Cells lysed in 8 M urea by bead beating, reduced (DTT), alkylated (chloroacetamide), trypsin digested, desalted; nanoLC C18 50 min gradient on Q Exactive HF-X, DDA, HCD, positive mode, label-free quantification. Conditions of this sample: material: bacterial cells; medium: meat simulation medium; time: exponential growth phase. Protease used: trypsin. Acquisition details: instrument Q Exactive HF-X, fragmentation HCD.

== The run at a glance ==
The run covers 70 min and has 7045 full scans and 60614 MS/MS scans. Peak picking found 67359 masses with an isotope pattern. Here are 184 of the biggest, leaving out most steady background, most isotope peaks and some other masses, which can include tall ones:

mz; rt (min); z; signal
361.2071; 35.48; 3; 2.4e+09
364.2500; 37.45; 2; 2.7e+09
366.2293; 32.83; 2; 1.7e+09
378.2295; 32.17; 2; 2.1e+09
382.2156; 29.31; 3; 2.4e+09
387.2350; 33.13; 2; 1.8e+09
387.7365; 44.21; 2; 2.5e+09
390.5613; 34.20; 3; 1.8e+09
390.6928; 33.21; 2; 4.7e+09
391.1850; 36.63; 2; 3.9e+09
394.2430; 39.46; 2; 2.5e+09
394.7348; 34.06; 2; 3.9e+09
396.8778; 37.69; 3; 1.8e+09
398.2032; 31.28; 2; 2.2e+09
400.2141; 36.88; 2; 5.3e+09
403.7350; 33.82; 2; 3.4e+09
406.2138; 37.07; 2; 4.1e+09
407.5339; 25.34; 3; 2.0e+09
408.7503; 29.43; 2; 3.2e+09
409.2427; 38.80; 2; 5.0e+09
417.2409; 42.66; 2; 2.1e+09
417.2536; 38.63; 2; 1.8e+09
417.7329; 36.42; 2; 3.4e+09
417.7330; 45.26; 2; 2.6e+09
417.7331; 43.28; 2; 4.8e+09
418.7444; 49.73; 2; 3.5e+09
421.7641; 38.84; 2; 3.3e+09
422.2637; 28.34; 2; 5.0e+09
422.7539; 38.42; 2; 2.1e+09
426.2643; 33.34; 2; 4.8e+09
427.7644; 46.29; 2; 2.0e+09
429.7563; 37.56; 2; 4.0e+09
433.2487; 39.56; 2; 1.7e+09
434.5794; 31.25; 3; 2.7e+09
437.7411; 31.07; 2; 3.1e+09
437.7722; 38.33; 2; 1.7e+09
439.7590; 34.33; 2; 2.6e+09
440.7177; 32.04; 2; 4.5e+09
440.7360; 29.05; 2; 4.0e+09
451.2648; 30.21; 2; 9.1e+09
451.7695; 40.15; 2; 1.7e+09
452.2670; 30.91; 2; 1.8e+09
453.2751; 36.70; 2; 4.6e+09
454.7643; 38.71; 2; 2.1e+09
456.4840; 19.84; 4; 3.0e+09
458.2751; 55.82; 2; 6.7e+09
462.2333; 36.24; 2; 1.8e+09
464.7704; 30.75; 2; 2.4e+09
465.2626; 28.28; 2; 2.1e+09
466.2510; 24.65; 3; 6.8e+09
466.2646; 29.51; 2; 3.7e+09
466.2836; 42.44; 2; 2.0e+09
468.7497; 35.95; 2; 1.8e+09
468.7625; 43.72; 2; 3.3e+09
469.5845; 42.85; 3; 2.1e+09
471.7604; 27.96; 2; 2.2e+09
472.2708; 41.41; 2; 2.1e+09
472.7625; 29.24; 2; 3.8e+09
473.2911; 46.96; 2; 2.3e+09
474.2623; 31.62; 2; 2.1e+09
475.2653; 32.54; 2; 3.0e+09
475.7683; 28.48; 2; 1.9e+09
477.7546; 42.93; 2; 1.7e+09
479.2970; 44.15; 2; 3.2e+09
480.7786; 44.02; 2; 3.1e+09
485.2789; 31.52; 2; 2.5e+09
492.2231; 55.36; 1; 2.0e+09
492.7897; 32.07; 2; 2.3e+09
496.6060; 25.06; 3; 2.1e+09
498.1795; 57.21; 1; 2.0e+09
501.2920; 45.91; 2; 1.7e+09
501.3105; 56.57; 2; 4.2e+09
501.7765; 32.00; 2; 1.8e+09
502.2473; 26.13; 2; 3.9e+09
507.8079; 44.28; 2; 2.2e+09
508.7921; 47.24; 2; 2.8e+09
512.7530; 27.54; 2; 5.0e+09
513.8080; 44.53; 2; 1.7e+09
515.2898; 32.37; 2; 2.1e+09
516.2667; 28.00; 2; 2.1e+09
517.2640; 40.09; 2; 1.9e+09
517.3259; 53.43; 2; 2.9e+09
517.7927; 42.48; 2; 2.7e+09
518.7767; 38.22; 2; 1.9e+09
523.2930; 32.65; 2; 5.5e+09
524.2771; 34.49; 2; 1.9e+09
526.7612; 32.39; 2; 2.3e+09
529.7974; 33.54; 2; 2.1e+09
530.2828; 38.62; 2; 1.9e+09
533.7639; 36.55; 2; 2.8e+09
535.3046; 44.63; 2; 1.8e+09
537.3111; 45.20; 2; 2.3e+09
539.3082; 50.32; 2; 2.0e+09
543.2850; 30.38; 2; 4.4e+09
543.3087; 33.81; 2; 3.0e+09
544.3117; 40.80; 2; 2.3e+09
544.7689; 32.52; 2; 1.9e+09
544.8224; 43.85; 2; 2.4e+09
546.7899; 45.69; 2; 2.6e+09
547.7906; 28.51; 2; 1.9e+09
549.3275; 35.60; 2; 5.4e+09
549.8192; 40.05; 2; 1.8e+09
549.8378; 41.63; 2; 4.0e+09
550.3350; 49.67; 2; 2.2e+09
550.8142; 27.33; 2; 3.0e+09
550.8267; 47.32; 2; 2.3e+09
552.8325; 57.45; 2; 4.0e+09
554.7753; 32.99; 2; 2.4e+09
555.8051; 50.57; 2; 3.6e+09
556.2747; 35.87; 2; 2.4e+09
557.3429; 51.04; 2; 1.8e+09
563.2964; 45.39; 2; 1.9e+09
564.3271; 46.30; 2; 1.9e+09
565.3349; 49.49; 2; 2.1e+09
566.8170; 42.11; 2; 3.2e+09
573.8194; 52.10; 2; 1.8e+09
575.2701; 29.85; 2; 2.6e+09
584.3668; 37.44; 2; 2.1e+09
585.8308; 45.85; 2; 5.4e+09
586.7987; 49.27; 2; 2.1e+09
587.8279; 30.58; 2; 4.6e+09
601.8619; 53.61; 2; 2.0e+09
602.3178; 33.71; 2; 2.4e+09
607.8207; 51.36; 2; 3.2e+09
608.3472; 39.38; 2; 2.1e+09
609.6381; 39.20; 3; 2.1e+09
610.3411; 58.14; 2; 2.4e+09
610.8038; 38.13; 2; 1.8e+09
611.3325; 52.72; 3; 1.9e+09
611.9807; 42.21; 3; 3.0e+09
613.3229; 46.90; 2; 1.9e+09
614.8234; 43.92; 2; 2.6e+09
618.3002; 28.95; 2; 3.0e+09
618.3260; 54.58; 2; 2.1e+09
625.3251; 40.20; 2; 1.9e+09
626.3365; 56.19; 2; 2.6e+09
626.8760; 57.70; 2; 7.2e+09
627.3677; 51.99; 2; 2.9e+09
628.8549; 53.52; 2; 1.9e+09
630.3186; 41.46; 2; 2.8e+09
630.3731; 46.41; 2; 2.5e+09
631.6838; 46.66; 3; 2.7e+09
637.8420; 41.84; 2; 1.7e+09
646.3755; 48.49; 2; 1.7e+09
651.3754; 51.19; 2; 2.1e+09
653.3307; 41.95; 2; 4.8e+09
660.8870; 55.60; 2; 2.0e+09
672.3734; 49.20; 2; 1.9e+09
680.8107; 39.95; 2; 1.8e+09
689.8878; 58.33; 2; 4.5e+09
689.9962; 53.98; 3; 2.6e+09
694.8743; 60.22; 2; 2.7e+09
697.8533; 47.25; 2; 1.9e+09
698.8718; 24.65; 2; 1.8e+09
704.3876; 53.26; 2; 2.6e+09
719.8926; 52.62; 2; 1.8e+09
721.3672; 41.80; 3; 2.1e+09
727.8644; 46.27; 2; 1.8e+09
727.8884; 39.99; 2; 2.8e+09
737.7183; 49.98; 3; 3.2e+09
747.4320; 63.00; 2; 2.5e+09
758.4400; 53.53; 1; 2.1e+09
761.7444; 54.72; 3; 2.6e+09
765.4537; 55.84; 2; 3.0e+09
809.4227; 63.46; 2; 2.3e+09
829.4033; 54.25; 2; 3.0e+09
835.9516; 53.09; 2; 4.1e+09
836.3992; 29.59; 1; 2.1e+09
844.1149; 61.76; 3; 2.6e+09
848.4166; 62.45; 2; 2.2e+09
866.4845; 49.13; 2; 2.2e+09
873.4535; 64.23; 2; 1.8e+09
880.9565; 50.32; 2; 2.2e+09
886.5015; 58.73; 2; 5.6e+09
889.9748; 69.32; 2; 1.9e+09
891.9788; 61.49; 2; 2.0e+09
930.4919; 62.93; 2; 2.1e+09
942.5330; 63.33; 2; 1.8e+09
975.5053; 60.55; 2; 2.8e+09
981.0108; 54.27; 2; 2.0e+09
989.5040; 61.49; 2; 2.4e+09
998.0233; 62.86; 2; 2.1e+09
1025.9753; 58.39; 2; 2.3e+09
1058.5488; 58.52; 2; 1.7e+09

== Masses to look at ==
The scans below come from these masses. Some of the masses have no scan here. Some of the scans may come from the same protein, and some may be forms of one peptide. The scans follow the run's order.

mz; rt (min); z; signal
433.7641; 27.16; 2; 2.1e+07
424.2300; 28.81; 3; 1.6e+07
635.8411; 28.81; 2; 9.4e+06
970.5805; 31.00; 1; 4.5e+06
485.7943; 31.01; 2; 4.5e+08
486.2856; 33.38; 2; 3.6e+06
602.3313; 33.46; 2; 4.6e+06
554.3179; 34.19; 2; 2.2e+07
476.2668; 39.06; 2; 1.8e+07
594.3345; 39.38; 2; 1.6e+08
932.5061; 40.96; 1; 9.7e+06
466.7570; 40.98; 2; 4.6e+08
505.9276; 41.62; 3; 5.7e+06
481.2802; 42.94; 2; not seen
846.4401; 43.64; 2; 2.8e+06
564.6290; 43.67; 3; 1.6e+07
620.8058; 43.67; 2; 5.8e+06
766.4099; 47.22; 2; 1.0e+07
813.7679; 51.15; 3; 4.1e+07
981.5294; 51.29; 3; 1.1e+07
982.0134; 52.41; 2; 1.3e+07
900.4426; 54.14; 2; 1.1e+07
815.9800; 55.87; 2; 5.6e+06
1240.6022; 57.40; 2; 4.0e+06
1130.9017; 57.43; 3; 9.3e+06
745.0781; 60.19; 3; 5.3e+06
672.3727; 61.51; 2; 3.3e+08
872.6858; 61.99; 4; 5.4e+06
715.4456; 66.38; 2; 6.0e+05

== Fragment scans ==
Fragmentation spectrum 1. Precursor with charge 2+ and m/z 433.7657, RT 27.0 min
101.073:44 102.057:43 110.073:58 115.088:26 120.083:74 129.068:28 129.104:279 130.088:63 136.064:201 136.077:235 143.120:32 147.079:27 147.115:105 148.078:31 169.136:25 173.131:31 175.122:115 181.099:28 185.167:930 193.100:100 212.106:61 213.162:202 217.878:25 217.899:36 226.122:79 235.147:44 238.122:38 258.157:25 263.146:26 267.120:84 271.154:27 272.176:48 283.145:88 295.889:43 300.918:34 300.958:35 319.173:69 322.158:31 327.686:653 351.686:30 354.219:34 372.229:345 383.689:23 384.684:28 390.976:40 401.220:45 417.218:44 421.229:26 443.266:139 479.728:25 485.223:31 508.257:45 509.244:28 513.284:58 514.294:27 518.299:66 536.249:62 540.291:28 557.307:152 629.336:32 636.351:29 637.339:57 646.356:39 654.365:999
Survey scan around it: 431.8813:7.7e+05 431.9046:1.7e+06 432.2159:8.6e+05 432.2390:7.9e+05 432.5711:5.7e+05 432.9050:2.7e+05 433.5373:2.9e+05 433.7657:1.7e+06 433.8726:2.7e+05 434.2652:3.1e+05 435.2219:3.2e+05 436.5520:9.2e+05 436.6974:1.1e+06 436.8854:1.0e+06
Hits: {"VIPNAPQK": 0.99}
From: Single-stranded-DNA-specific exonuclease RecJ (recJ, A0A9Q3SUI3)
Annotation: 147.115 (y1) | 372.229 (y3) | 443.266 (y4) | 557.307 (y5) | 654.365 (y6) | 327.686 (y6(2+)) | 213.162 (b2) | 129.104 (y1-H2O) | 130.088 (y1-NH3) | 354.219 (y3-H2O) | 637.339 (y6-NH3) | 319.173 (y6-NH3(2+)) | 185.167 (a2) | 212.106 (internal PN) | 226.122 (internal PQ) | 283.145 (internal PNA) | 508.257 (internal PNAPQ) | 101.073 (imm Q)

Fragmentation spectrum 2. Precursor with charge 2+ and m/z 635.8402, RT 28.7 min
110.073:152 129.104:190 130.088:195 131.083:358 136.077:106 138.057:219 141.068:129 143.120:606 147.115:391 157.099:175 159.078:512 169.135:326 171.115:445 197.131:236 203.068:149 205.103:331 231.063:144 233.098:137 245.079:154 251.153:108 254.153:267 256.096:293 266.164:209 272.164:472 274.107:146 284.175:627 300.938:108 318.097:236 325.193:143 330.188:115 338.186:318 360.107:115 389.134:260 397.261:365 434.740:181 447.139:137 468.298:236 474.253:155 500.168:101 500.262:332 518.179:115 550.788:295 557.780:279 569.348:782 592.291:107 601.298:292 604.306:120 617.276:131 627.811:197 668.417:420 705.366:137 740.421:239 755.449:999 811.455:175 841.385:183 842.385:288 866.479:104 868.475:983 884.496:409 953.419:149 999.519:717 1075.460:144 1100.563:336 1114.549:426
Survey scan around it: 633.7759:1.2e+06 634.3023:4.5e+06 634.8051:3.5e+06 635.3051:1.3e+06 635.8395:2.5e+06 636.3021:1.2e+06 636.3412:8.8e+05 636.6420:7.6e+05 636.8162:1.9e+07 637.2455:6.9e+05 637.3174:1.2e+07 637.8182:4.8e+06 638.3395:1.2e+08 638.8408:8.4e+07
Hits: {"AVTMGATNQHLK": 0.90, "AVTMGATNQLHK": 0.10}
From: Single-stranded-DNA-specific exonuclease RecJ (recJ, A0A9Q3SUI3)
Annotation for the first candidate: 147.115 (y1) | 397.261 (y3) | 740.421 (y6) | 811.455 (y7) | 868.475 (y8) | 434.740 (y8(2+)) | 999.519 (y9) | 500.262 (y9(2+)) | 1100.563 (y10) | 550.788 (y10(2+)) | 171.115 (b2) | 272.164 (b3) | 129.104 (y1-H2O) | 130.088 (y1-NH3) | 254.153 (b3-H2O) | 143.120 (a2) | 110.073 (imm H)
Another precursor seems to contribute: ASDDESVTALHK/2 at m/z 636.82, with 159.078 (b2) | 274.107 (b3) | 284.175 (y2) | 389.134 (b4) | 468.298 (y4) | 518.179 (b5) | 569.348 (y5) | 668.417 (y6) | 755.449 (y7) | 884.496 (y8) | 1114.549 (y10)

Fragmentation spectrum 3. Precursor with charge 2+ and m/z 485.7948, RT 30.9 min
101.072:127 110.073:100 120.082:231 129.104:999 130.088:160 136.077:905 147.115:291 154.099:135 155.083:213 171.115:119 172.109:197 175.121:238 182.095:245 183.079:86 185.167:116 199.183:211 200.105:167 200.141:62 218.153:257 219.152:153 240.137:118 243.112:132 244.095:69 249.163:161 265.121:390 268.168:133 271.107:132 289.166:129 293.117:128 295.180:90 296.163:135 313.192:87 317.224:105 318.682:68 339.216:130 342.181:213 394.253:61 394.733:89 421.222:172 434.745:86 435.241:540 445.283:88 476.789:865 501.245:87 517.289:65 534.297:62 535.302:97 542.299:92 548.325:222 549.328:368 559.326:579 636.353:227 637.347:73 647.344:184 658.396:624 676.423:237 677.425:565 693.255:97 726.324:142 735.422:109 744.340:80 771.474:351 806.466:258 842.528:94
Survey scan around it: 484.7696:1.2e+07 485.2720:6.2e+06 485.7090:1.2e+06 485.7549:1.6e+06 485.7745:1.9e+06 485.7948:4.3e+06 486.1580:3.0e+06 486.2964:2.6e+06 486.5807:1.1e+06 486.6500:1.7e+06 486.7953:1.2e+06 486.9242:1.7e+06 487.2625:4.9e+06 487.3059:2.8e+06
Hits: {"QAIVNQVAK": 0.99}
From: Aminotransferase (KIJ12_08010, A0A9Q3SYW5)
Annotation: 147.115 (y1) | 218.153 (y2) | 317.224 (y3) | 445.283 (y4) | 559.326 (y5) | 658.396 (y6) | 771.474 (y7) | 842.528 (y8) | 200.105 (b2) | 313.192 (b3) | 129.104 (y1-H2O) | 130.088 (y1-NH3) | 200.141 (y2-H2O) | 542.299 (y5-NH3) | 182.095 (b2-H2O) | 183.079 (b2-NH3) | 295.180 (b3-H2O) | 296.163 (b3-NH3) | 394.253 (b4-H2O) | 636.353 (b6-H2O) | 735.422 (b7-H2O) | 806.466 (b8-H2O) | 101.072 (a1) | 172.109 (a2) | 476.789 (precursor-H2O(2+)) | 342.181 (internal VNQ)

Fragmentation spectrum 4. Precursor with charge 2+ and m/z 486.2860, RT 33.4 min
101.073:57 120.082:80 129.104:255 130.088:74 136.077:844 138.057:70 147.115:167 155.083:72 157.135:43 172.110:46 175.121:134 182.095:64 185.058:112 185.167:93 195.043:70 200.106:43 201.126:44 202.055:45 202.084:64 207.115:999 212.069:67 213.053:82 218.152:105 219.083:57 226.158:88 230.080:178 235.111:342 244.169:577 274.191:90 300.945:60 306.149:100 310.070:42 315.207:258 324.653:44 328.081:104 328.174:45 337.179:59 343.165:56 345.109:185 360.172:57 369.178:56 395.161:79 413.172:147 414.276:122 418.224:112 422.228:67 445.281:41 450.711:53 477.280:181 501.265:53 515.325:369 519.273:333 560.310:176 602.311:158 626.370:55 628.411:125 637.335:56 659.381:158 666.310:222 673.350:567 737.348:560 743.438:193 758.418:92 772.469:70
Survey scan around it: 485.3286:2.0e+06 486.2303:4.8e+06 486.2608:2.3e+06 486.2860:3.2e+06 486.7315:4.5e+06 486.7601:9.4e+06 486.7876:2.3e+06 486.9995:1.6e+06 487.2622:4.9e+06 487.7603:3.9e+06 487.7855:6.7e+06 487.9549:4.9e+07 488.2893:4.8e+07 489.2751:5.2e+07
Compared with scan 3, the neutral mass is about 0.98 Da heavier. The peaks in common include scan 3's b2, y1, y2 and y4. Shifted by that mass: scan 3's y5 to 560.310, y6 to 659.381, y7 to 772.469.
Hits: {"QAIVN[Deamidated]QVAK": 0.85}
From: Aminotransferase (KIJ12_08010, A0A9Q3SYW5)
Annotation: 147.115 (y1) | 218.152 (y2) | 445.281 (y4) | 560.310 (y5) | 659.381 (y6) | 772.469 (y7) | 200.106 (b2) | 129.104 (y1-H2O) | 130.088 (y1-NH3) | 201.126 (y2-NH3) | 182.095 (b2-H2O) | 637.335 (b6-H2O) | 101.073 (a1) | 172.110 (a2) | 477.280 (precursor-H2O(2+))

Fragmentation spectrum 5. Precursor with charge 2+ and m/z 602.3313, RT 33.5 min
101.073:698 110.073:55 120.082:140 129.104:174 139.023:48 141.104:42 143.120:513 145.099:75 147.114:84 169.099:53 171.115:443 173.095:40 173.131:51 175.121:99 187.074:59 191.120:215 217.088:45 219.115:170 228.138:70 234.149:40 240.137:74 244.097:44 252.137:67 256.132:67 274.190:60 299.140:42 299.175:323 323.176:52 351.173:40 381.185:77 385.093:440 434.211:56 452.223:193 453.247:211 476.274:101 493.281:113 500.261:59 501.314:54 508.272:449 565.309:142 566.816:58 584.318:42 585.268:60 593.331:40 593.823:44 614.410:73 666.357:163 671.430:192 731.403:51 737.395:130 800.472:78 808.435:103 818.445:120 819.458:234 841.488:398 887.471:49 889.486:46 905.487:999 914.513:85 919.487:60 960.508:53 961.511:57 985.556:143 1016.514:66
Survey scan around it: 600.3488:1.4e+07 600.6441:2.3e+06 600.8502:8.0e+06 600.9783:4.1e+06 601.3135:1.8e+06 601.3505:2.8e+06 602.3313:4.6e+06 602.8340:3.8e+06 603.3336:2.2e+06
Hits: {"AVQPAATLAM[Oxidation]SK": 0.99}
From: Aminotransferase (KIJ12_08010, A0A9Q3SYW5)
Annotation: 147.114 (y1) | 234.149 (y2) | 381.185 (y3) | 452.223 (y4) | 565.309 (y5) | 666.357 (y6) | 737.395 (y7) | 808.435 (y8) | 905.487 (y9) | 453.247 (y9(2+)) | 566.816 (y11(2+)) | 171.115 (b2) | 299.175 (b3) | 129.104 (y1-H2O) | 434.211 (y4-H2O) | 841.488 (y9-CH4SO) | 887.471 (y9-H2O) | 1016.514 (y10-NH3) | 508.272 (y10-H2O(2+)) | 143.120 (a2) | 593.331 (precursor-H2O(2+)) | 593.823 (precursor-NH3(2+)) | 141.104 (internal PA-CO) | 145.099 (internal AT-CO) | 169.099 (internal PA) | 173.095 (internal AT) | 228.138 (internal VQ) | 240.137 (internal PAA) | 101.073 (imm Q)

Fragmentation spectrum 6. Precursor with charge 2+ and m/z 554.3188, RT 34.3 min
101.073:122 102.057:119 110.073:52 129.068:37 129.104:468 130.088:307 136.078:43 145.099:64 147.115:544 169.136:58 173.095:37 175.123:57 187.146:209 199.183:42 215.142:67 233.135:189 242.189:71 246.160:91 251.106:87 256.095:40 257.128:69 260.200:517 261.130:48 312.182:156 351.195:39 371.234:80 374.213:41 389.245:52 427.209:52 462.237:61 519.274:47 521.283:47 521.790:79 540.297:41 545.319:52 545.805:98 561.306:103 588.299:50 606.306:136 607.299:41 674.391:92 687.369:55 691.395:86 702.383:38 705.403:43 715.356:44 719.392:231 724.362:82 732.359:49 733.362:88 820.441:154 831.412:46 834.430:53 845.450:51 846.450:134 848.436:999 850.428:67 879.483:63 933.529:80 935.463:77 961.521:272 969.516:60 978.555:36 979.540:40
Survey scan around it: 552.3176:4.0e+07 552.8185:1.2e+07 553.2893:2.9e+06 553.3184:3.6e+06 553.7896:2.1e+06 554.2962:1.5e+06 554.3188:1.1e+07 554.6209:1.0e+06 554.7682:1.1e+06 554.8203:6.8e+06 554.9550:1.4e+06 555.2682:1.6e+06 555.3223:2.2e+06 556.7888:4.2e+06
Hits: {"RYQASIELK": 0.99}
From: Aminotransferase (KIJ12_08010, A0A9Q3SYW5)
Annotation: 147.115 (y1) | 260.200 (y2) | 389.245 (y3) | 519.274 (b4) | 606.306 (b5) | 719.392 (b6) | 848.436 (b7) | 961.521 (b8) | 129.104 (y1-H2O) | 130.088 (y1-NH3) | 242.189 (y2-H2O) | 371.234 (y3-H2O) | 588.299 (b5-H2O) | 351.195 (b6-H2O(2+)) | 831.412 (b7-NH3) | 691.395 (a6) | 820.441 (a7) | 933.529 (a8) | 545.805 (precursor-NH3(2+)) | 101.073 (imm Q) | 102.057 (imm E) | 136.078 (imm Y)

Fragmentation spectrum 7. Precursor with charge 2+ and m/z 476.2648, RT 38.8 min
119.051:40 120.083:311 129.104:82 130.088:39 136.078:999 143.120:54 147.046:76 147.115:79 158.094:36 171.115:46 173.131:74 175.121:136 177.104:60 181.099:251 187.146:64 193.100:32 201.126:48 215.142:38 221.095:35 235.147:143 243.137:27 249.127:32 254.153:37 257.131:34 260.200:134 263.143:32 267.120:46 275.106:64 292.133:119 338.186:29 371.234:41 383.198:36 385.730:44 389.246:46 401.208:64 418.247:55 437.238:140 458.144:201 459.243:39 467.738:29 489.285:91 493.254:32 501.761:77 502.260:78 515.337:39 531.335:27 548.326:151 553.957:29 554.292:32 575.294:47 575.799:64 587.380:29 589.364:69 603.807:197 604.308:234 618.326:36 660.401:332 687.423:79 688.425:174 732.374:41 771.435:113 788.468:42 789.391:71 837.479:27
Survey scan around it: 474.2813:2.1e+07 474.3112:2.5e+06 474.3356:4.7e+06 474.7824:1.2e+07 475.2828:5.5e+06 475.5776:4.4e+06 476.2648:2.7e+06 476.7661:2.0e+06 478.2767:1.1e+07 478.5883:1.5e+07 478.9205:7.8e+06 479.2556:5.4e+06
Relative to scan 6, the neutral mass is about 156.11 Da lighter. Shared peaks include that scan's y1, y2 and y3.
Hits: {"YQASIELK": 0.90}
From: Aminotransferase (KIJ12_08010, A0A9Q3SYW5)
Annotation: 147.115 (y1) | 260.200 (y2) | 389.246 (y3) | 589.364 (y5) | 660.401 (y6) | 788.468 (y7) | 292.133 (b2) | 129.104 (y1-H2O) | 130.088 (y1-NH3) | 371.234 (y3-H2O) | 771.435 (y7-NH3) | 385.730 (y7-H2O(2+)) | 275.106 (b2-NH3) | 401.208 (internal ASIE) | 136.078 (imm Y)

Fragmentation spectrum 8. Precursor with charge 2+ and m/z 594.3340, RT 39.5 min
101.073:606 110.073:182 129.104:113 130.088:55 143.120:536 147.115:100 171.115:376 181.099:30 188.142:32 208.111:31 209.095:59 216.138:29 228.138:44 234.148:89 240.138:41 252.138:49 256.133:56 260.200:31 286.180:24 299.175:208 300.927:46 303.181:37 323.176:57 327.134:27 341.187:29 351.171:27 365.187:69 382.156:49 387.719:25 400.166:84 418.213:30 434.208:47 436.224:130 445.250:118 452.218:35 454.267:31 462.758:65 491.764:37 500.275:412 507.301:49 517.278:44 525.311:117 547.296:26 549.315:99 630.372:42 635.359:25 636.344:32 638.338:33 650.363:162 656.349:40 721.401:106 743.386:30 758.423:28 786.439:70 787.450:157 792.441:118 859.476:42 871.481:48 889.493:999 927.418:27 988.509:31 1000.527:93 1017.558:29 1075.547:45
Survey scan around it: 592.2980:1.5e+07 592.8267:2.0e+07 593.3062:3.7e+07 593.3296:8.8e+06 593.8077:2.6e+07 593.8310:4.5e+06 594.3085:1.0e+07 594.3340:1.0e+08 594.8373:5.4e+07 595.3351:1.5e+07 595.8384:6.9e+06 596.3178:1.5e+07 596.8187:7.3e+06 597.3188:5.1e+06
Against scan 5, this peptide measures about 15.99 Da lighter. Shared peaks include scan 5's b2, b3, y1 and y2. Moved by the same mass: scan 5's y3 to 365.187, y4 to 436.224, y5 to 549.315, y6 to 650.363, y7 to 721.401.
Hits: {"AVQPAATLAMSK": 0.99}
From: Aminotransferase (KIJ12_08010, A0A9Q3SYW5)
Annotation: 147.115 (y1) | 234.148 (y2) | 365.187 (y3) | 436.224 (y4) | 549.315 (y5) | 650.363 (y6) | 721.401 (y7) | 792.441 (y8) | 889.493 (y9) | 445.250 (y9(2+)) | 1017.558 (y10) | 171.115 (b2) | 299.175 (b3) | 129.104 (y1-H2O) | 130.088 (y1-NH3) | 216.138 (y2-H2O) | 418.213 (y4-H2O) | 387.719 (y8-H2O(2+)) | 871.481 (y9-H2O) | 1000.527 (y10-NH3) | 500.275 (y10-H2O(2+)) | 143.120 (a2) | 228.138 (internal VQ) | 240.138 (internal PAA) | 286.180 (internal ATL) | 341.187 (internal PAAT) | 525.311 (internal PAATLA) | 101.073 (imm Q)

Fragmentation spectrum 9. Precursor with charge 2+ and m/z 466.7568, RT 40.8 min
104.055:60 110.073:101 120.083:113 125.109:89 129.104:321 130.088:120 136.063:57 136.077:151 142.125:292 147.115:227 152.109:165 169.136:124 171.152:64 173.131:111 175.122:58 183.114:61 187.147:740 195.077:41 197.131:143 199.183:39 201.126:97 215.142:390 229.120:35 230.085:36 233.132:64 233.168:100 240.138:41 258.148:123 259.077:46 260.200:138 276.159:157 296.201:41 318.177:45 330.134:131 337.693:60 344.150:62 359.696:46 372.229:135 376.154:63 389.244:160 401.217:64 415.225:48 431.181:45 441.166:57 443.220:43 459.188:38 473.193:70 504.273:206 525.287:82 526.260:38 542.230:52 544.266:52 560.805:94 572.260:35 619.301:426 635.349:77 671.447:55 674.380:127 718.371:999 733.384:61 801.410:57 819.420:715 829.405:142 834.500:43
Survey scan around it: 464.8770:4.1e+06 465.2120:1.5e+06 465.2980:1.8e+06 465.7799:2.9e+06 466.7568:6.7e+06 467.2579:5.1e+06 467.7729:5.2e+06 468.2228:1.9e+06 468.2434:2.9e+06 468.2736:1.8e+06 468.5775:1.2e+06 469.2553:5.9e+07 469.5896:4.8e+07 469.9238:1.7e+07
Hits: {"LTVDDLEK": 0.99}
From: Aminotransferase (KIJ12_08010, A0A9Q3SYW5)
Annotation: 147.115 (y1) | 276.159 (y2) | 389.244 (y3) | 504.273 (y4) | 619.301 (y5) | 718.371 (y6) | 819.420 (y7) | 215.142 (b2) | 544.266 (b5) | 129.104 (y1-H2O) | 130.088 (y1-NH3) | 258.148 (y2-H2O) | 801.410 (y7-H2O) | 197.131 (b2-H2O) | 296.201 (b3-H2O) | 526.260 (b5-H2O) | 187.147 (a2) | 173.131 (internal TV-CO) | 183.114 (internal TV-H2O) | 201.126 (internal TV) | 229.120 (internal DL) | 330.134 (internal VDD) | 344.150 (internal DDL) | 431.181 (internal TVDD) | 443.220 (internal VDDL) | 473.193 (internal DDLE)

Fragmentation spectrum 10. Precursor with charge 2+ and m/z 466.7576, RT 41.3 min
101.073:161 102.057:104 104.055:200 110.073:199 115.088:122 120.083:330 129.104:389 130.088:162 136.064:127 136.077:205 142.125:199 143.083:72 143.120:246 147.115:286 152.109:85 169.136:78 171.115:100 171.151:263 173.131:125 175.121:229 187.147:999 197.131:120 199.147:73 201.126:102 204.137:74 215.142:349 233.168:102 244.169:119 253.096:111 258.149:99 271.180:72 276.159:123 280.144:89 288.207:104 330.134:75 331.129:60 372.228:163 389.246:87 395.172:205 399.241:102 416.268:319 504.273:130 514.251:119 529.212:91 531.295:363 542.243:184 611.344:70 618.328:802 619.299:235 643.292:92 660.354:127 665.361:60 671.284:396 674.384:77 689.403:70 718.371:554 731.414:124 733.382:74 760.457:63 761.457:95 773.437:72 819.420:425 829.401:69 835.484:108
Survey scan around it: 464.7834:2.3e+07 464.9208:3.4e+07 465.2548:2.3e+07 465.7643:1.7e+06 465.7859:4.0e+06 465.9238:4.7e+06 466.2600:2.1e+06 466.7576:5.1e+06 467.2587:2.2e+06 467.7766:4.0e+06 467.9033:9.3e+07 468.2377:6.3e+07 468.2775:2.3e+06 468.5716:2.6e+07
Same precursor as scan 9 and at about the same time. Shared peaks include that scan's b2, y1, y2, y3, y4, y5, y6 and y7.
Hits: {"LTVDDLEK": 0.99}
From: Aminotransferase (KIJ12_08010, A0A9Q3SYW5)
Annotation: 147.115 (y1) | 276.159 (y2) | 389.246 (y3) | 504.273 (y4) | 619.299 (y5) | 718.371 (y6) | 819.420 (y7) | 215.142 (b2) | 129.104 (y1-H2O) | 130.088 (y1-NH3) | 258.149 (y2-H2O) | 197.131 (b2-H2O) | 187.147 (a2) | 330.134 (internal VDD) | 102.057 (imm E)

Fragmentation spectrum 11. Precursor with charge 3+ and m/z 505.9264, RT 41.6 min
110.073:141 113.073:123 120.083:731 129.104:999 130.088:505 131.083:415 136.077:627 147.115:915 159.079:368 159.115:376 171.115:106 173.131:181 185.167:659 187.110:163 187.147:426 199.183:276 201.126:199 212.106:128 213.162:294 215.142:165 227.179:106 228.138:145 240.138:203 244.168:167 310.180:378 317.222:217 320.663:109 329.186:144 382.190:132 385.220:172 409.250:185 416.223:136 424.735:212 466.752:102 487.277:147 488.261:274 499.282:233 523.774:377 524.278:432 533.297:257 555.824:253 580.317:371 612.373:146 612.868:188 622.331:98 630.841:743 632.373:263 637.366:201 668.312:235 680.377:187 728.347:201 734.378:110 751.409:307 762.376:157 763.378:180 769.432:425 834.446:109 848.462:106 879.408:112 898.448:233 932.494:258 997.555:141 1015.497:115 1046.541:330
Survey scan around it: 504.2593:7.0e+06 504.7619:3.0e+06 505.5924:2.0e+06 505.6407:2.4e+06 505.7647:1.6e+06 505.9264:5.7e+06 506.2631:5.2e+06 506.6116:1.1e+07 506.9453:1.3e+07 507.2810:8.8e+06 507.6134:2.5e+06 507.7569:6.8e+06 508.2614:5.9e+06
Hits: {"FKDGYGPNIDVYK": 0.99}
From: Single-stranded-DNA-specific exonuclease RecJ (recJ, A0A9Q3SUI3)
Annotation: 147.115 (y1) | 310.180 (y2) | 409.250 (y3) | 524.278 (y4) | 637.366 (y5) | 751.409 (y6) | 848.462 (y7) | 424.735 (y7(2+)) | 668.312 (b6) | 879.408 (b8) | 129.104 (y1-H2O) | 130.088 (y1-NH3) | 734.378 (y6-NH3) | 416.223 (y7-NH3(2+)) | 120.083 (imm F) | 136.077 (imm Y)

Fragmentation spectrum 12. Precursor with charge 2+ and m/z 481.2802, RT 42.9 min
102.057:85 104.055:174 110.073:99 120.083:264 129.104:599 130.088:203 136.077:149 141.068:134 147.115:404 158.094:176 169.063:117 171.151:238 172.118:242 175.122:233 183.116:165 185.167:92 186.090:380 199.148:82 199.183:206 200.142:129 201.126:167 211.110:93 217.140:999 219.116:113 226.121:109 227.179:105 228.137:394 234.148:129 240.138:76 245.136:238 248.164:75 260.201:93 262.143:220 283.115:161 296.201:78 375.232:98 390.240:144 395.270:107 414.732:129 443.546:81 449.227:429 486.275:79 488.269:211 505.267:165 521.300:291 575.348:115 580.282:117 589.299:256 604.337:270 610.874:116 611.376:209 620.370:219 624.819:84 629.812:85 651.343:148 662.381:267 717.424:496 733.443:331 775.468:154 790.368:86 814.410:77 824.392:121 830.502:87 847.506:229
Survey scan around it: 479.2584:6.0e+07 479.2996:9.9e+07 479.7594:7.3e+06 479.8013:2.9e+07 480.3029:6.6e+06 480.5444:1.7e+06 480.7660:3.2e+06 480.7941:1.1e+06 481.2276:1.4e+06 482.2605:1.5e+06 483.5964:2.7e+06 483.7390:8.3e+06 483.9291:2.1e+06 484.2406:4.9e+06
Hits: {"MIIVDGVSK": 0.99}
From: Aminotransferase (KIJ12_08010, A0A9Q3SYW5)
Annotation: 147.115 (y1) | 234.148 (y2) | 390.240 (y4) | 505.267 (y5) | 604.337 (y6) | 717.424 (y7) | 830.502 (y8) | 245.136 (b2) | 129.104 (y1-H2O) | 130.088 (y1-NH3) | 217.140 (a2) | 104.055 (imm M)

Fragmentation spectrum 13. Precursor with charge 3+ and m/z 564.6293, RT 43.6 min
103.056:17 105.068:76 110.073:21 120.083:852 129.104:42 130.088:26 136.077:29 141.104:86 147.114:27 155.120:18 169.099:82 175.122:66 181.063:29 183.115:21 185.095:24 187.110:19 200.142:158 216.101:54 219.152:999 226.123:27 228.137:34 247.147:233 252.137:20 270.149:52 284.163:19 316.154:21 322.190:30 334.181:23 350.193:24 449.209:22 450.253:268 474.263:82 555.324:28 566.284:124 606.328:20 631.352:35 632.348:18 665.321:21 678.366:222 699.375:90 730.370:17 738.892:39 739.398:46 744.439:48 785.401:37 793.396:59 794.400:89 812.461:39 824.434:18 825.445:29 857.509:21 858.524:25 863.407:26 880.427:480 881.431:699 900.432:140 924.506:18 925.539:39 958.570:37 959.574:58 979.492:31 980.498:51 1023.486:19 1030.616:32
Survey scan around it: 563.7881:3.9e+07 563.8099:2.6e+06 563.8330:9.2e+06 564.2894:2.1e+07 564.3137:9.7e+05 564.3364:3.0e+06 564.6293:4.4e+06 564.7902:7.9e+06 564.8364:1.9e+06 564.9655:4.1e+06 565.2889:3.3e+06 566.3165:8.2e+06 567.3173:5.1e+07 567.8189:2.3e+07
Hits: {"SQNNWHILPQPTEK": 0.90}
From: Single-stranded-DNA-specific exonuclease RecJ (recJ, A0A9Q3SUI3)
Annotation: 147.114 (y1) | 474.263 (y4) | 699.375 (y6) | 350.193 (y6(2+)) | 812.461 (y7) | 925.539 (y8) | 738.892 (y12(2+)) | 216.101 (b2) | 880.427 (b7) | 129.104 (y1-H2O) | 130.088 (y1-NH3) | 730.370 (y12-NH3(2+)) | 794.400 (y13-NH3(2+)) | 110.073 (imm H) | 739.398 (y12(2+) M+1)

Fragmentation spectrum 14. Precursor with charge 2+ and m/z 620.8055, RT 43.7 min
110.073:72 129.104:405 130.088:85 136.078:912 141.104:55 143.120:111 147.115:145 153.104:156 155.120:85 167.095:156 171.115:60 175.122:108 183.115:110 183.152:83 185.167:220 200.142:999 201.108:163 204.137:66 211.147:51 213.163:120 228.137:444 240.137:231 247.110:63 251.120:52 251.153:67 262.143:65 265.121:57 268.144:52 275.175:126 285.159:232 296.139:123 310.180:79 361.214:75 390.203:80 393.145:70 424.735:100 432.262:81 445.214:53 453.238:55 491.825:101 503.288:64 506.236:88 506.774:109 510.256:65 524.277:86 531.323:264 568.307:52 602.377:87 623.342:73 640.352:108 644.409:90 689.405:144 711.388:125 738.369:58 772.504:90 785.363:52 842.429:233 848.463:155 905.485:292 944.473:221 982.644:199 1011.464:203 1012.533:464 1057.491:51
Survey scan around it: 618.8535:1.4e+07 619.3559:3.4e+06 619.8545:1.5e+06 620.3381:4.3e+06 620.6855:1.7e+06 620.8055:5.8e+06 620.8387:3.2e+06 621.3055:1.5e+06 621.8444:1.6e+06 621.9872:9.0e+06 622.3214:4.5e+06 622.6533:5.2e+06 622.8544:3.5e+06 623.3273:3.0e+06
Compared with scan 11, this peptide measures about 275.16 Da lighter. The peaks in common include scan 11's y1, y2, y4, y7 and y7(2+). Moved by the same mass: scan 11's b6 to 393.145 (b4 here).
Hits: {"DGYGPNIDVYK": 0.99}
From: Single-stranded-DNA-specific exonuclease RecJ (recJ, A0A9Q3SUI3)
Annotation: 147.115 (y1) | 310.180 (y2) | 524.277 (y4) | 848.463 (y7) | 424.735 (y7(2+)) | 905.485 (y8) | 393.145 (b4) | 129.104 (y1-H2O) | 130.088 (y1-NH3) | 136.078 (imm Y)
Another precursor seems to contribute: NIGIMAHIDAGK/2 at m/z 620.34, with 204.137 (y2) | 228.137 (b2) | 275.175 (y3) | 285.159 (b3) | 390.203 (y4) | 503.288 (y5) | 640.352 (y6) | 711.388 (y7) | 842.429 (y8) | 1012.533 (y10)

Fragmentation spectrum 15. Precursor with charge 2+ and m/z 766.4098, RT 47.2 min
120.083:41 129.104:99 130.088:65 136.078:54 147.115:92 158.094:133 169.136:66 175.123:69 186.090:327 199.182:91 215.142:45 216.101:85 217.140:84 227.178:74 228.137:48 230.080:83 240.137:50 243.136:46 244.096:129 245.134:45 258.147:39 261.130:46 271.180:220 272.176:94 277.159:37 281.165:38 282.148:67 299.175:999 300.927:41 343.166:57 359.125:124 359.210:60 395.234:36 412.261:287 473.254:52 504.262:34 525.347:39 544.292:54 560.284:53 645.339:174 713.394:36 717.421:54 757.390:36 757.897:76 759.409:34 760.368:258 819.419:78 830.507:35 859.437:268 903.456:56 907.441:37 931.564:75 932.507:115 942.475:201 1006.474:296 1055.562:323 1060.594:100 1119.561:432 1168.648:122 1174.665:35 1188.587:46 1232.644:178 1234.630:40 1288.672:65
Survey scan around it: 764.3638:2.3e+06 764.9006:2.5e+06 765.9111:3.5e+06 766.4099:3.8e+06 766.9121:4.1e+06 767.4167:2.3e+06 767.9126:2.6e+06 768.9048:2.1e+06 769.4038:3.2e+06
Hits: {"NDELKLTVDDLEK": 0.90}
From: Aminotransferase (KIJ12_08010, A0A9Q3SYW5)
Annotation: 147.115 (y1) | 819.419 (y7) | 932.507 (y8) | 1060.594 (y9) | 230.080 (b2) | 359.125 (b3) | 713.394 (b6) | 129.104 (y1-H2O) | 130.088 (y1-NH3) | 258.147 (y2-H2O) | 757.897 (precursor-NH3(2+))
Another precursor seems to contribute: NALIIM[Oxidation]VDTANSPR/2 at m/z 765.91, with 175.123 (y1) | 186.090 (b2) | 272.176 (y2) | 299.175 (b3) | 359.210 (y3) | 412.261 (b4) | 473.254 (y4) | 525.347 (b5) | 544.292 (y5) | 645.339 (y6) | 760.368 (y7) | 859.437 (y8) | 1006.474 (y9) | 1119.561 (y10) | 1232.644 (y11)

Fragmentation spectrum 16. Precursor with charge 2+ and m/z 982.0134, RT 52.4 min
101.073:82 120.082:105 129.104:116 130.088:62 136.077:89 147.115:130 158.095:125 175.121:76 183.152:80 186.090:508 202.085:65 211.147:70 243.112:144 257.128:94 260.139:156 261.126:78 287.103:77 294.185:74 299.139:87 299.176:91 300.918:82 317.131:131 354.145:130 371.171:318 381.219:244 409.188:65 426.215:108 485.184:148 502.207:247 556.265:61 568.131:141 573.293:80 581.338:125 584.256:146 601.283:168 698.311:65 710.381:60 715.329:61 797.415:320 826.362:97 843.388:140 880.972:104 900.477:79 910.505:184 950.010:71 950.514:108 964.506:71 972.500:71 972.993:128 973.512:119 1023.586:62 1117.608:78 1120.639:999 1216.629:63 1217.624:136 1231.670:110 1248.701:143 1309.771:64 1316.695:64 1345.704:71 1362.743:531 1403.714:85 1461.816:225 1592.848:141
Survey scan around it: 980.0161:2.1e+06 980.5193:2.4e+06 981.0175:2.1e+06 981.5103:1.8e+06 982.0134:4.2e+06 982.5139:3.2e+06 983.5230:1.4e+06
Hits: {"NAGQMVNQPIISETVSFK": 0.99}
From: Single-stranded-DNA-specific exonuclease RecJ (recJ, A0A9Q3SUI3)
Annotation: 147.115 (y1) | 294.185 (y2) | 381.219 (y3) | 581.338 (y5) | 710.381 (y6) | 797.415 (y7) | 910.505 (y8) | 1023.586 (y9) | 1120.639 (y10) | 1248.701 (y11) | 1362.743 (y12) | 1461.816 (y13) | 1592.848 (y14) | 186.090 (b2) | 243.112 (b3) | 371.171 (b4) | 601.283 (b6) | 715.329 (b7) | 843.388 (b8) | 129.104 (y1-H2O) | 130.088 (y1-NH3) | 1231.670 (y11-NH3) | 354.145 (b4-NH3) | 485.184 (b5-NH3) | 584.256 (b6-NH3) | 826.362 (b8-NH3) | 158.095 (a2) | 573.293 (a6) | 183.152 (internal PI-CO) | 211.147 (internal PI) | 257.128 (internal AGQ) | 317.131 (internal GQM) | 101.073 (imm Q) | 120.082 (imm F)

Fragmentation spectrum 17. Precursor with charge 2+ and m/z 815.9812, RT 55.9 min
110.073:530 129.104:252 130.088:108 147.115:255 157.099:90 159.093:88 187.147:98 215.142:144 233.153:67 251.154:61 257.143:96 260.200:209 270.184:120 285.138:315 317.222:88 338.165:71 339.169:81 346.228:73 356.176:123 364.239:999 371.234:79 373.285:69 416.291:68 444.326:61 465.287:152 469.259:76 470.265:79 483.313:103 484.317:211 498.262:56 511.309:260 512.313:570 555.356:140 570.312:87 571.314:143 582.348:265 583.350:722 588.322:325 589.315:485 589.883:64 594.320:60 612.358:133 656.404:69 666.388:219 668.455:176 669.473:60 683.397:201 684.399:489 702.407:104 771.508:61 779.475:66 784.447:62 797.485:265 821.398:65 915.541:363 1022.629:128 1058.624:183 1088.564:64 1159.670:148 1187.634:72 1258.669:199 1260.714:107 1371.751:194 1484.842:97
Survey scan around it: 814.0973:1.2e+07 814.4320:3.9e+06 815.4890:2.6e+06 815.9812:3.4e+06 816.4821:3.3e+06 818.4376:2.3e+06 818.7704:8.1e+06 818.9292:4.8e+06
Hits: {"[Gln->pyro-Glu]-QINDNPRPGLVALLK": 0.90}
From: Single-stranded-DNA-specific exonuclease RecJ (recJ, A0A9Q3SUI3)
Annotation: 147.115 (y1) | 260.200 (y2) | 373.285 (y3) | 444.326 (y4) | 339.169 (b3) | 821.398 (b7) | 1088.564 (b10) | 1187.634 (b11) | 594.320 (b11(2+)) | 1258.669 (b12) | 1371.751 (b13) | 1484.842 (b14) | 129.104 (y1-H2O) | 130.088 (y1-NH3)

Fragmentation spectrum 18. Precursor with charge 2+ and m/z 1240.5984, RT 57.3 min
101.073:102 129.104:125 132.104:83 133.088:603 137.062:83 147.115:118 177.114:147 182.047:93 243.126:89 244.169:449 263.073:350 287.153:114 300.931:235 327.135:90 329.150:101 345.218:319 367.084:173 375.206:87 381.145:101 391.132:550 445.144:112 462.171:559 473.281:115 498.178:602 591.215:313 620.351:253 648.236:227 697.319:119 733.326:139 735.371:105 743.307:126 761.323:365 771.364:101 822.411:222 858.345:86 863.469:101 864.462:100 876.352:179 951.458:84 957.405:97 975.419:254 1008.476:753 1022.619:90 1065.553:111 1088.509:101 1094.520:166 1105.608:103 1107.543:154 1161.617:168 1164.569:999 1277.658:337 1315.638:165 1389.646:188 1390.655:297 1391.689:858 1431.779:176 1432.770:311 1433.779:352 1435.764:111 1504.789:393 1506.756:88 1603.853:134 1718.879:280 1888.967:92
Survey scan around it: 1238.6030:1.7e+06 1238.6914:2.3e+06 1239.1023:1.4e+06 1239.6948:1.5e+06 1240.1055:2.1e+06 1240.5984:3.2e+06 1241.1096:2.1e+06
Hits: {"DM[Oxidation]QAEGIDVINLGVGESDFQTPK selected as M+1": 0.99}
From: Aminotransferase (KIJ12_08010, A0A9Q3SYW5)
Annotation: 147.115 (y1) | 244.169 (y2) | 345.218 (y3) | 473.281 (y4) | 620.351 (y5) | 735.371 (y6) | 822.411 (y7) | 951.458 (y8) | 1008.476 (y9) | 1107.543 (y10) | 1164.569 (y11) | 1277.658 (y12) | 1391.689 (y13) | 1504.789 (y14) | 1603.853 (y15) | 1718.879 (y16) | 1888.967 (y18) | 263.073 (b2) | 391.132 (b3) | 462.171 (b4) | 591.215 (b5) | 648.236 (b6) | 761.323 (b7) | 876.352 (b8) | 975.419 (b9) | 1088.509 (b10) | 1315.638 (b12) | 129.104 (y1-H2O) | 327.135 (b3-CH4SO) | 445.144 (b4-NH3) | 743.307 (b7-H2O) | 858.345 (b8-H2O) | 957.405 (b9-H2O) | 733.326 (a7) | 329.150 (internal QAE) | 101.073 (imm Q)

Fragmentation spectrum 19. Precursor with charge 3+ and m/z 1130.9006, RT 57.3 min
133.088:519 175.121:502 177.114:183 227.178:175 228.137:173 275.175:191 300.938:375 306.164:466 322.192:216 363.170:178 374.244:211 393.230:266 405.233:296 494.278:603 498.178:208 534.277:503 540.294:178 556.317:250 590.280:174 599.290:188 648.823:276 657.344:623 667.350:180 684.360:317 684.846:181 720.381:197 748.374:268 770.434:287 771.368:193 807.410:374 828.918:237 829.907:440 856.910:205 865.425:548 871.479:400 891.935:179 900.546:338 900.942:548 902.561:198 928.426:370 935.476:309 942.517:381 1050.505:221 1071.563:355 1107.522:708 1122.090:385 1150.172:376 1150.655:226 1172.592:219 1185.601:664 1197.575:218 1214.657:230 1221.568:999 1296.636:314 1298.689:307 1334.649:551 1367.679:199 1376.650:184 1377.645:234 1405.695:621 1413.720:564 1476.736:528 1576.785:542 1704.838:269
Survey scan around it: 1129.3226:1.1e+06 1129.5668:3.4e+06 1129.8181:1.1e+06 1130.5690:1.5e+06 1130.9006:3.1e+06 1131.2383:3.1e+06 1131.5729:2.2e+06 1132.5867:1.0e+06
Hits: {"LLDHM[Oxidation]TSNPTAVAQYAAIAALNGDQSSVEVMR selected as M+1": 0.90}
From: Aminotransferase (KIJ12_08010, A0A9Q3SYW5)
Annotation: 175.121 (y1) | 306.164 (y2) | 405.233 (y3) | 534.277 (y4) | 720.381 (y6) | 807.410 (y7) | 935.476 (y8) | 1050.505 (y9) | 1107.522 (y10) | 1221.568 (y11) | 1334.649 (y12) | 1405.695 (y13) | 1476.736 (y14) | 227.178 (b2) | 928.426 (b8) | 1197.575 (b11) | 599.290 (b11(2+)) | 1296.636 (b12) | 648.823 (b12(2+)) | 1367.679 (b13) | 748.374 (b14(2+)) | 829.907 (b15(2+)) | 865.425 (b16(2+)) | 900.942 (b17(2+)) | 590.280 (b11-H2O(2+)) | 856.910 (b16-NH3(2+)) | 891.935 (b17-H2O(2+)) | 228.137 (internal LN) | 363.170 (internal AQY)

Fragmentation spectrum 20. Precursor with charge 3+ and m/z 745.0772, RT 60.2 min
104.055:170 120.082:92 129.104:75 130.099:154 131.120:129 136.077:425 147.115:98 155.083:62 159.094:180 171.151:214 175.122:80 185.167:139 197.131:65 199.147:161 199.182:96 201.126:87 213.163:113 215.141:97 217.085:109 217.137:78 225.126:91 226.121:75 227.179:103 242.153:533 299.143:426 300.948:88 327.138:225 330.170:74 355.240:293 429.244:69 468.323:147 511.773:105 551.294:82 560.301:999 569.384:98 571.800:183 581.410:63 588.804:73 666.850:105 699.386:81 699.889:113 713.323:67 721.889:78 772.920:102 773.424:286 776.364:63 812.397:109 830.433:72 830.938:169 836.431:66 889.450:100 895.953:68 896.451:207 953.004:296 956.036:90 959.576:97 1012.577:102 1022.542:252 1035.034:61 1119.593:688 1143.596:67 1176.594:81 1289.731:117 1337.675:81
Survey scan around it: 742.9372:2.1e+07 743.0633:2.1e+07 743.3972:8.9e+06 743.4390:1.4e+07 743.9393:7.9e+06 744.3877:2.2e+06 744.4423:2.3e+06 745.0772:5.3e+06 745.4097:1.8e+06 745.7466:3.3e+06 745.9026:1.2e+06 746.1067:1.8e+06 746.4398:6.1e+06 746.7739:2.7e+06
Hits: {"LQLLLTDVSMPPIVENDAHK": 0.99}
From: Single-stranded-DNA-specific exonuclease RecJ (recJ, A0A9Q3SUI3)
Annotation: 147.115 (y1) | 713.323 (y6) | 812.397 (y7) | 1022.542 (y9) | 511.773 (y9(2+)) | 1119.593 (y10) | 560.301 (y10(2+)) | 1337.675 (y12) | 242.153 (b2) | 355.240 (b3) | 468.323 (b4) | 581.410 (b5) | 129.104 (y1-H2O) | 551.294 (y10-H2O(2+)) | 225.126 (b2-NH3) | 330.170 (internal LTD) | 104.055 (imm M)

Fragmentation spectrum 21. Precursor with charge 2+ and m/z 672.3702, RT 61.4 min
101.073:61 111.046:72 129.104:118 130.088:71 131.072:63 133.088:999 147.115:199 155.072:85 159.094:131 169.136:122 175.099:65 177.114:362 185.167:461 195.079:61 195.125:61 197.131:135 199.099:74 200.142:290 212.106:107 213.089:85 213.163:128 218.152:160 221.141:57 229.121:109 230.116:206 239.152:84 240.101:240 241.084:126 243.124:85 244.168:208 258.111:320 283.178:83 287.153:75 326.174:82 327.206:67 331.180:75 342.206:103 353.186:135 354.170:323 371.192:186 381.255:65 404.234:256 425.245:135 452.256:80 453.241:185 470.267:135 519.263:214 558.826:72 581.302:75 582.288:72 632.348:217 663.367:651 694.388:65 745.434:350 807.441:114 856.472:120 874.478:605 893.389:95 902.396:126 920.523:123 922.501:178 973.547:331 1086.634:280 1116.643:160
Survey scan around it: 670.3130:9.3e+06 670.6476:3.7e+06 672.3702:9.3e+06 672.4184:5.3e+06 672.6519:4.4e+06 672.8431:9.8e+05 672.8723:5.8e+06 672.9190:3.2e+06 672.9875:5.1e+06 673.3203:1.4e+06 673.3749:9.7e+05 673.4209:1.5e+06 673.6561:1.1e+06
Hits: {"QELVELLDWAK": 0.99}
From: Aminotransferase (KIJ12_08010, A0A9Q3SYW5)
Annotation: 147.115 (y1) | 218.152 (y2) | 404.234 (y3) | 519.263 (y4) | 632.348 (y5) | 745.434 (y6) | 874.478 (y7) | 973.547 (y8) | 1086.634 (y9) | 258.111 (b2) | 470.267 (b4) | 129.104 (y1-H2O) | 130.088 (y1-NH3) | 200.142 (y2-H2O) | 856.472 (y7-H2O) | 240.101 (b2-H2O) | 241.084 (b2-NH3) | 353.186 (b3-H2O) | 354.170 (b3-NH3) | 452.256 (b4-H2O) | 453.241 (b4-NH3) | 581.302 (b5-H2O) | 582.288 (b5-NH3) | 694.388 (b6-H2O) | 922.501 (b8-H2O) | 101.073 (a1) | 230.116 (a2) | 663.367 (precursor-H2O(2+)) | 185.167 (internal LV-CO) | 213.163 (internal LV) | 229.121 (internal VE) | 342.206 (internal ELV) | 159.094 (imm W)

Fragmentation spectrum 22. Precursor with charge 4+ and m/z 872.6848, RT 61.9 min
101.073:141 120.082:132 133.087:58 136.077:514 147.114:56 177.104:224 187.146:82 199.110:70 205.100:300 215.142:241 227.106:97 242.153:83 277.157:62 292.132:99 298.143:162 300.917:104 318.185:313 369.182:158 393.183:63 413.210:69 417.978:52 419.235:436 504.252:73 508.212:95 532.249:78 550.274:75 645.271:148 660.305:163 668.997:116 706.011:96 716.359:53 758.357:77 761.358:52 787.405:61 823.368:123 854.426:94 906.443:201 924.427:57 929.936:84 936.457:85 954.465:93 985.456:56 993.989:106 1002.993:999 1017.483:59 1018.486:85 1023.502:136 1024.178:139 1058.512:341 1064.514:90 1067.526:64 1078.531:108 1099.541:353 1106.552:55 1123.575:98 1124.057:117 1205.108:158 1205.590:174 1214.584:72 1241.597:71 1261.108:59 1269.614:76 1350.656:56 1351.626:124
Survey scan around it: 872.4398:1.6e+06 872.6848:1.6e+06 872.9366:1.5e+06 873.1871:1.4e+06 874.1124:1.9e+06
Hits: {"GFITPEAAYQYLQPSIDQLHDPMLLHDMDK selected as M+1": 0.70, "GFITPEAAYQYLQ[Deamidated]PSIDQLHDPMLLHDMDK": 0.25}
From: Single-stranded-DNA-specific exonuclease RecJ (recJ, A0A9Q3SUI3)
Annotation for the first candidate: 147.114 (y1) | 393.183 (y3) | 508.212 (y4) | 645.271 (y5) | 758.357 (y6) | 1099.541 (y9) | 550.274 (y9(2+)) | 1351.626 (y11) | 954.465 (y16(2+)) | 1002.993 (y17(2+)) | 668.997 (y17(3+)) | 1123.575 (y19(2+)) | 1205.108 (y20(2+)) | 1350.656 (y22(2+)) | 1023.502 (y26(3+)) | 205.100 (b2) | 318.185 (b3) | 419.235 (b4) | 716.359 (b7) | 787.405 (b8) | 1078.531 (b10) | 1241.597 (b11) | 854.426 (y7-NH3) | 985.456 (y8-NH3) | 993.989 (y17-H2O(2+)) | 1058.512 (y18-NH3(2+)) | 177.104 (a2) | 187.146 (internal IT-CO) | 199.110 (internal TP) | 215.142 (internal IT) | 227.106 (internal PE) | 242.153 (internal LQ) | 277.157 (internal YL) | 292.132 (internal YQ) | 298.143 (internal PEA) | 369.182 (internal PEAA) | 413.210 (internal PSID) | 532.249 (internal PEAAY) | 660.305 (internal PEAAYQ) | 101.073 (imm Q) | 120.082 (imm F) | 136.077 (imm Y)

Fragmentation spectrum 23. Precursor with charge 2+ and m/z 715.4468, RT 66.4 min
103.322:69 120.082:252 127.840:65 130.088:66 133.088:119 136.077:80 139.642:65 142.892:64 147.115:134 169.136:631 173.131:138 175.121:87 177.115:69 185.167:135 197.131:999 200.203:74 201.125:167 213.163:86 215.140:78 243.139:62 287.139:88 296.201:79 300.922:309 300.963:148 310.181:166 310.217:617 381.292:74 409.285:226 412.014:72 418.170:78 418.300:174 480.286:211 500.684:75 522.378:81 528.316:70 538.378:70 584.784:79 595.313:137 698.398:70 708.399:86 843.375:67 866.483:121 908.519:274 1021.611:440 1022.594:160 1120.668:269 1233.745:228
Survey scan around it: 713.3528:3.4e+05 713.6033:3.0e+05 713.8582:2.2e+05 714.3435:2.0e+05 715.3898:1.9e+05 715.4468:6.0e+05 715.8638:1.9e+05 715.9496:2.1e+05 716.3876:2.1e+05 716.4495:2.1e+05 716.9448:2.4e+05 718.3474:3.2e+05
Hits: {"PVIVLSLIDGIYK": 0.99}
From: Single-stranded-DNA-specific exonuclease RecJ (recJ, A0A9Q3SUI3)
Annotation: 147.115 (y1) | 310.181 (y2) | 480.286 (y4) | 595.313 (y5) | 708.399 (y6) | 908.519 (y8) | 1021.611 (y9) | 1120.668 (y10) | 1233.745 (y11) | 197.131 (b2) | 310.217 (b3) | 409.285 (b4) | 522.378 (b5) | 130.088 (y1-NH3) | 169.136 (a2) | 381.292 (a4) | 173.131 (internal LS-CO) | 185.167 (internal VI-CO) | 201.125 (internal LS) | 213.163 (internal VI) | 136.077 (imm Y)

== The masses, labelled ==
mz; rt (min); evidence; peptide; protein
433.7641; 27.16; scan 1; VIPNAPQK; recJ
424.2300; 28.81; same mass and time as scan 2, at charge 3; AVTMGATNQHLK; recJ
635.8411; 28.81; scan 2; AVTMGATNQHLK; recJ
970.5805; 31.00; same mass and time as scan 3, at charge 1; QAIVNQVAK; Aminotransferase (A0A9Q3SYW5)
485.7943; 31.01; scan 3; QAIVNQVAK; Aminotransferase (A0A9Q3SYW5)
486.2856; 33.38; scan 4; QAIVN[Deamidated]QVAK; Aminotransferase (A0A9Q3SYW5)
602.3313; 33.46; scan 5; AVQPAATLAM[Oxidation]SK; Aminotransferase (A0A9Q3SYW5)
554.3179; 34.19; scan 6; RYQASIELK; Aminotransferase (A0A9Q3SYW5)
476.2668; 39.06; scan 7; YQASIELK; Aminotransferase (A0A9Q3SYW5)
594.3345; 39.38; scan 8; AVQPAATLAMSK; Aminotransferase (A0A9Q3SYW5)
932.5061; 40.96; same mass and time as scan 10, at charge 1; LTVDDLEK; Aminotransferase (A0A9Q3SYW5)
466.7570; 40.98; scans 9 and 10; LTVDDLEK; Aminotransferase (A0A9Q3SYW5)
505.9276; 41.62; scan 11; FKDGYGPNIDVYK; recJ
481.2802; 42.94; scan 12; MIIVDGVSK; Aminotransferase (A0A9Q3SYW5)
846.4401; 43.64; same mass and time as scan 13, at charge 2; SQNNWHILPQPTEK; recJ
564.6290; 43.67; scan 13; SQNNWHILPQPTEK; recJ
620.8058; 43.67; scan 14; DGYGPNIDVYK; recJ
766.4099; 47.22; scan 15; NDELKLTVDDLEK; Aminotransferase (A0A9Q3SYW5)
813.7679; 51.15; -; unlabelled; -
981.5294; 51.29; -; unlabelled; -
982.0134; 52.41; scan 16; NAGQMVNQPIISETVSFK; recJ
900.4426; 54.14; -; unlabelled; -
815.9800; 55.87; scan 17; [Gln->pyro-Glu]-QINDNPRPGLVALLK; recJ
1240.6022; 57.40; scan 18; DM[Oxidation]QAEGIDVINLGVGESDFQTPK selected as M+1; Aminotransferase (A0A9Q3SYW5)
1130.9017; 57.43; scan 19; LLDHM[Oxidation]TSNPTAVAQYAAIAALNGDQSSVEVMR selected as M+1; Aminotransferase (A0A9Q3SYW5)
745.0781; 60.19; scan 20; LQLLLTDVSMPPIVENDAHK; recJ
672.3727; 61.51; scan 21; QELVELLDWAK; Aminotransferase (A0A9Q3SYW5)
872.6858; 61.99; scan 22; GFITPEAAYQYLQPSIDQLHDPMLLHDMDK selected as M+1 (uncertain); recJ
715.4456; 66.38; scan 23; PVIVLSLIDGIYK; recJ

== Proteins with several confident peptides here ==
- Scans 1, 2, 11, 13, 14, 16, 17, 20, 22 and 23: 10 peptides of Single-stranded-DNA-specific exonuclease RecJ (recJ, A0A9Q3SUI3). These scans cover residues 2-15, 38-67, 118-130, 255-287, 382-394, 499-510, 554-573 and 632-639 of its 654 residues.
- Scans 3, 4, 5, 6, 7, 8, 9, 10, 12, 15, 18, 19 and 21: 10 peptides of Aminotransferase (KIJ12_08010, A0A9Q3SYW5). These scans cover residues 8-19, 23-45, 74-91, 145-157, 181-191, 227-235 and 260-291 of its 393 residues.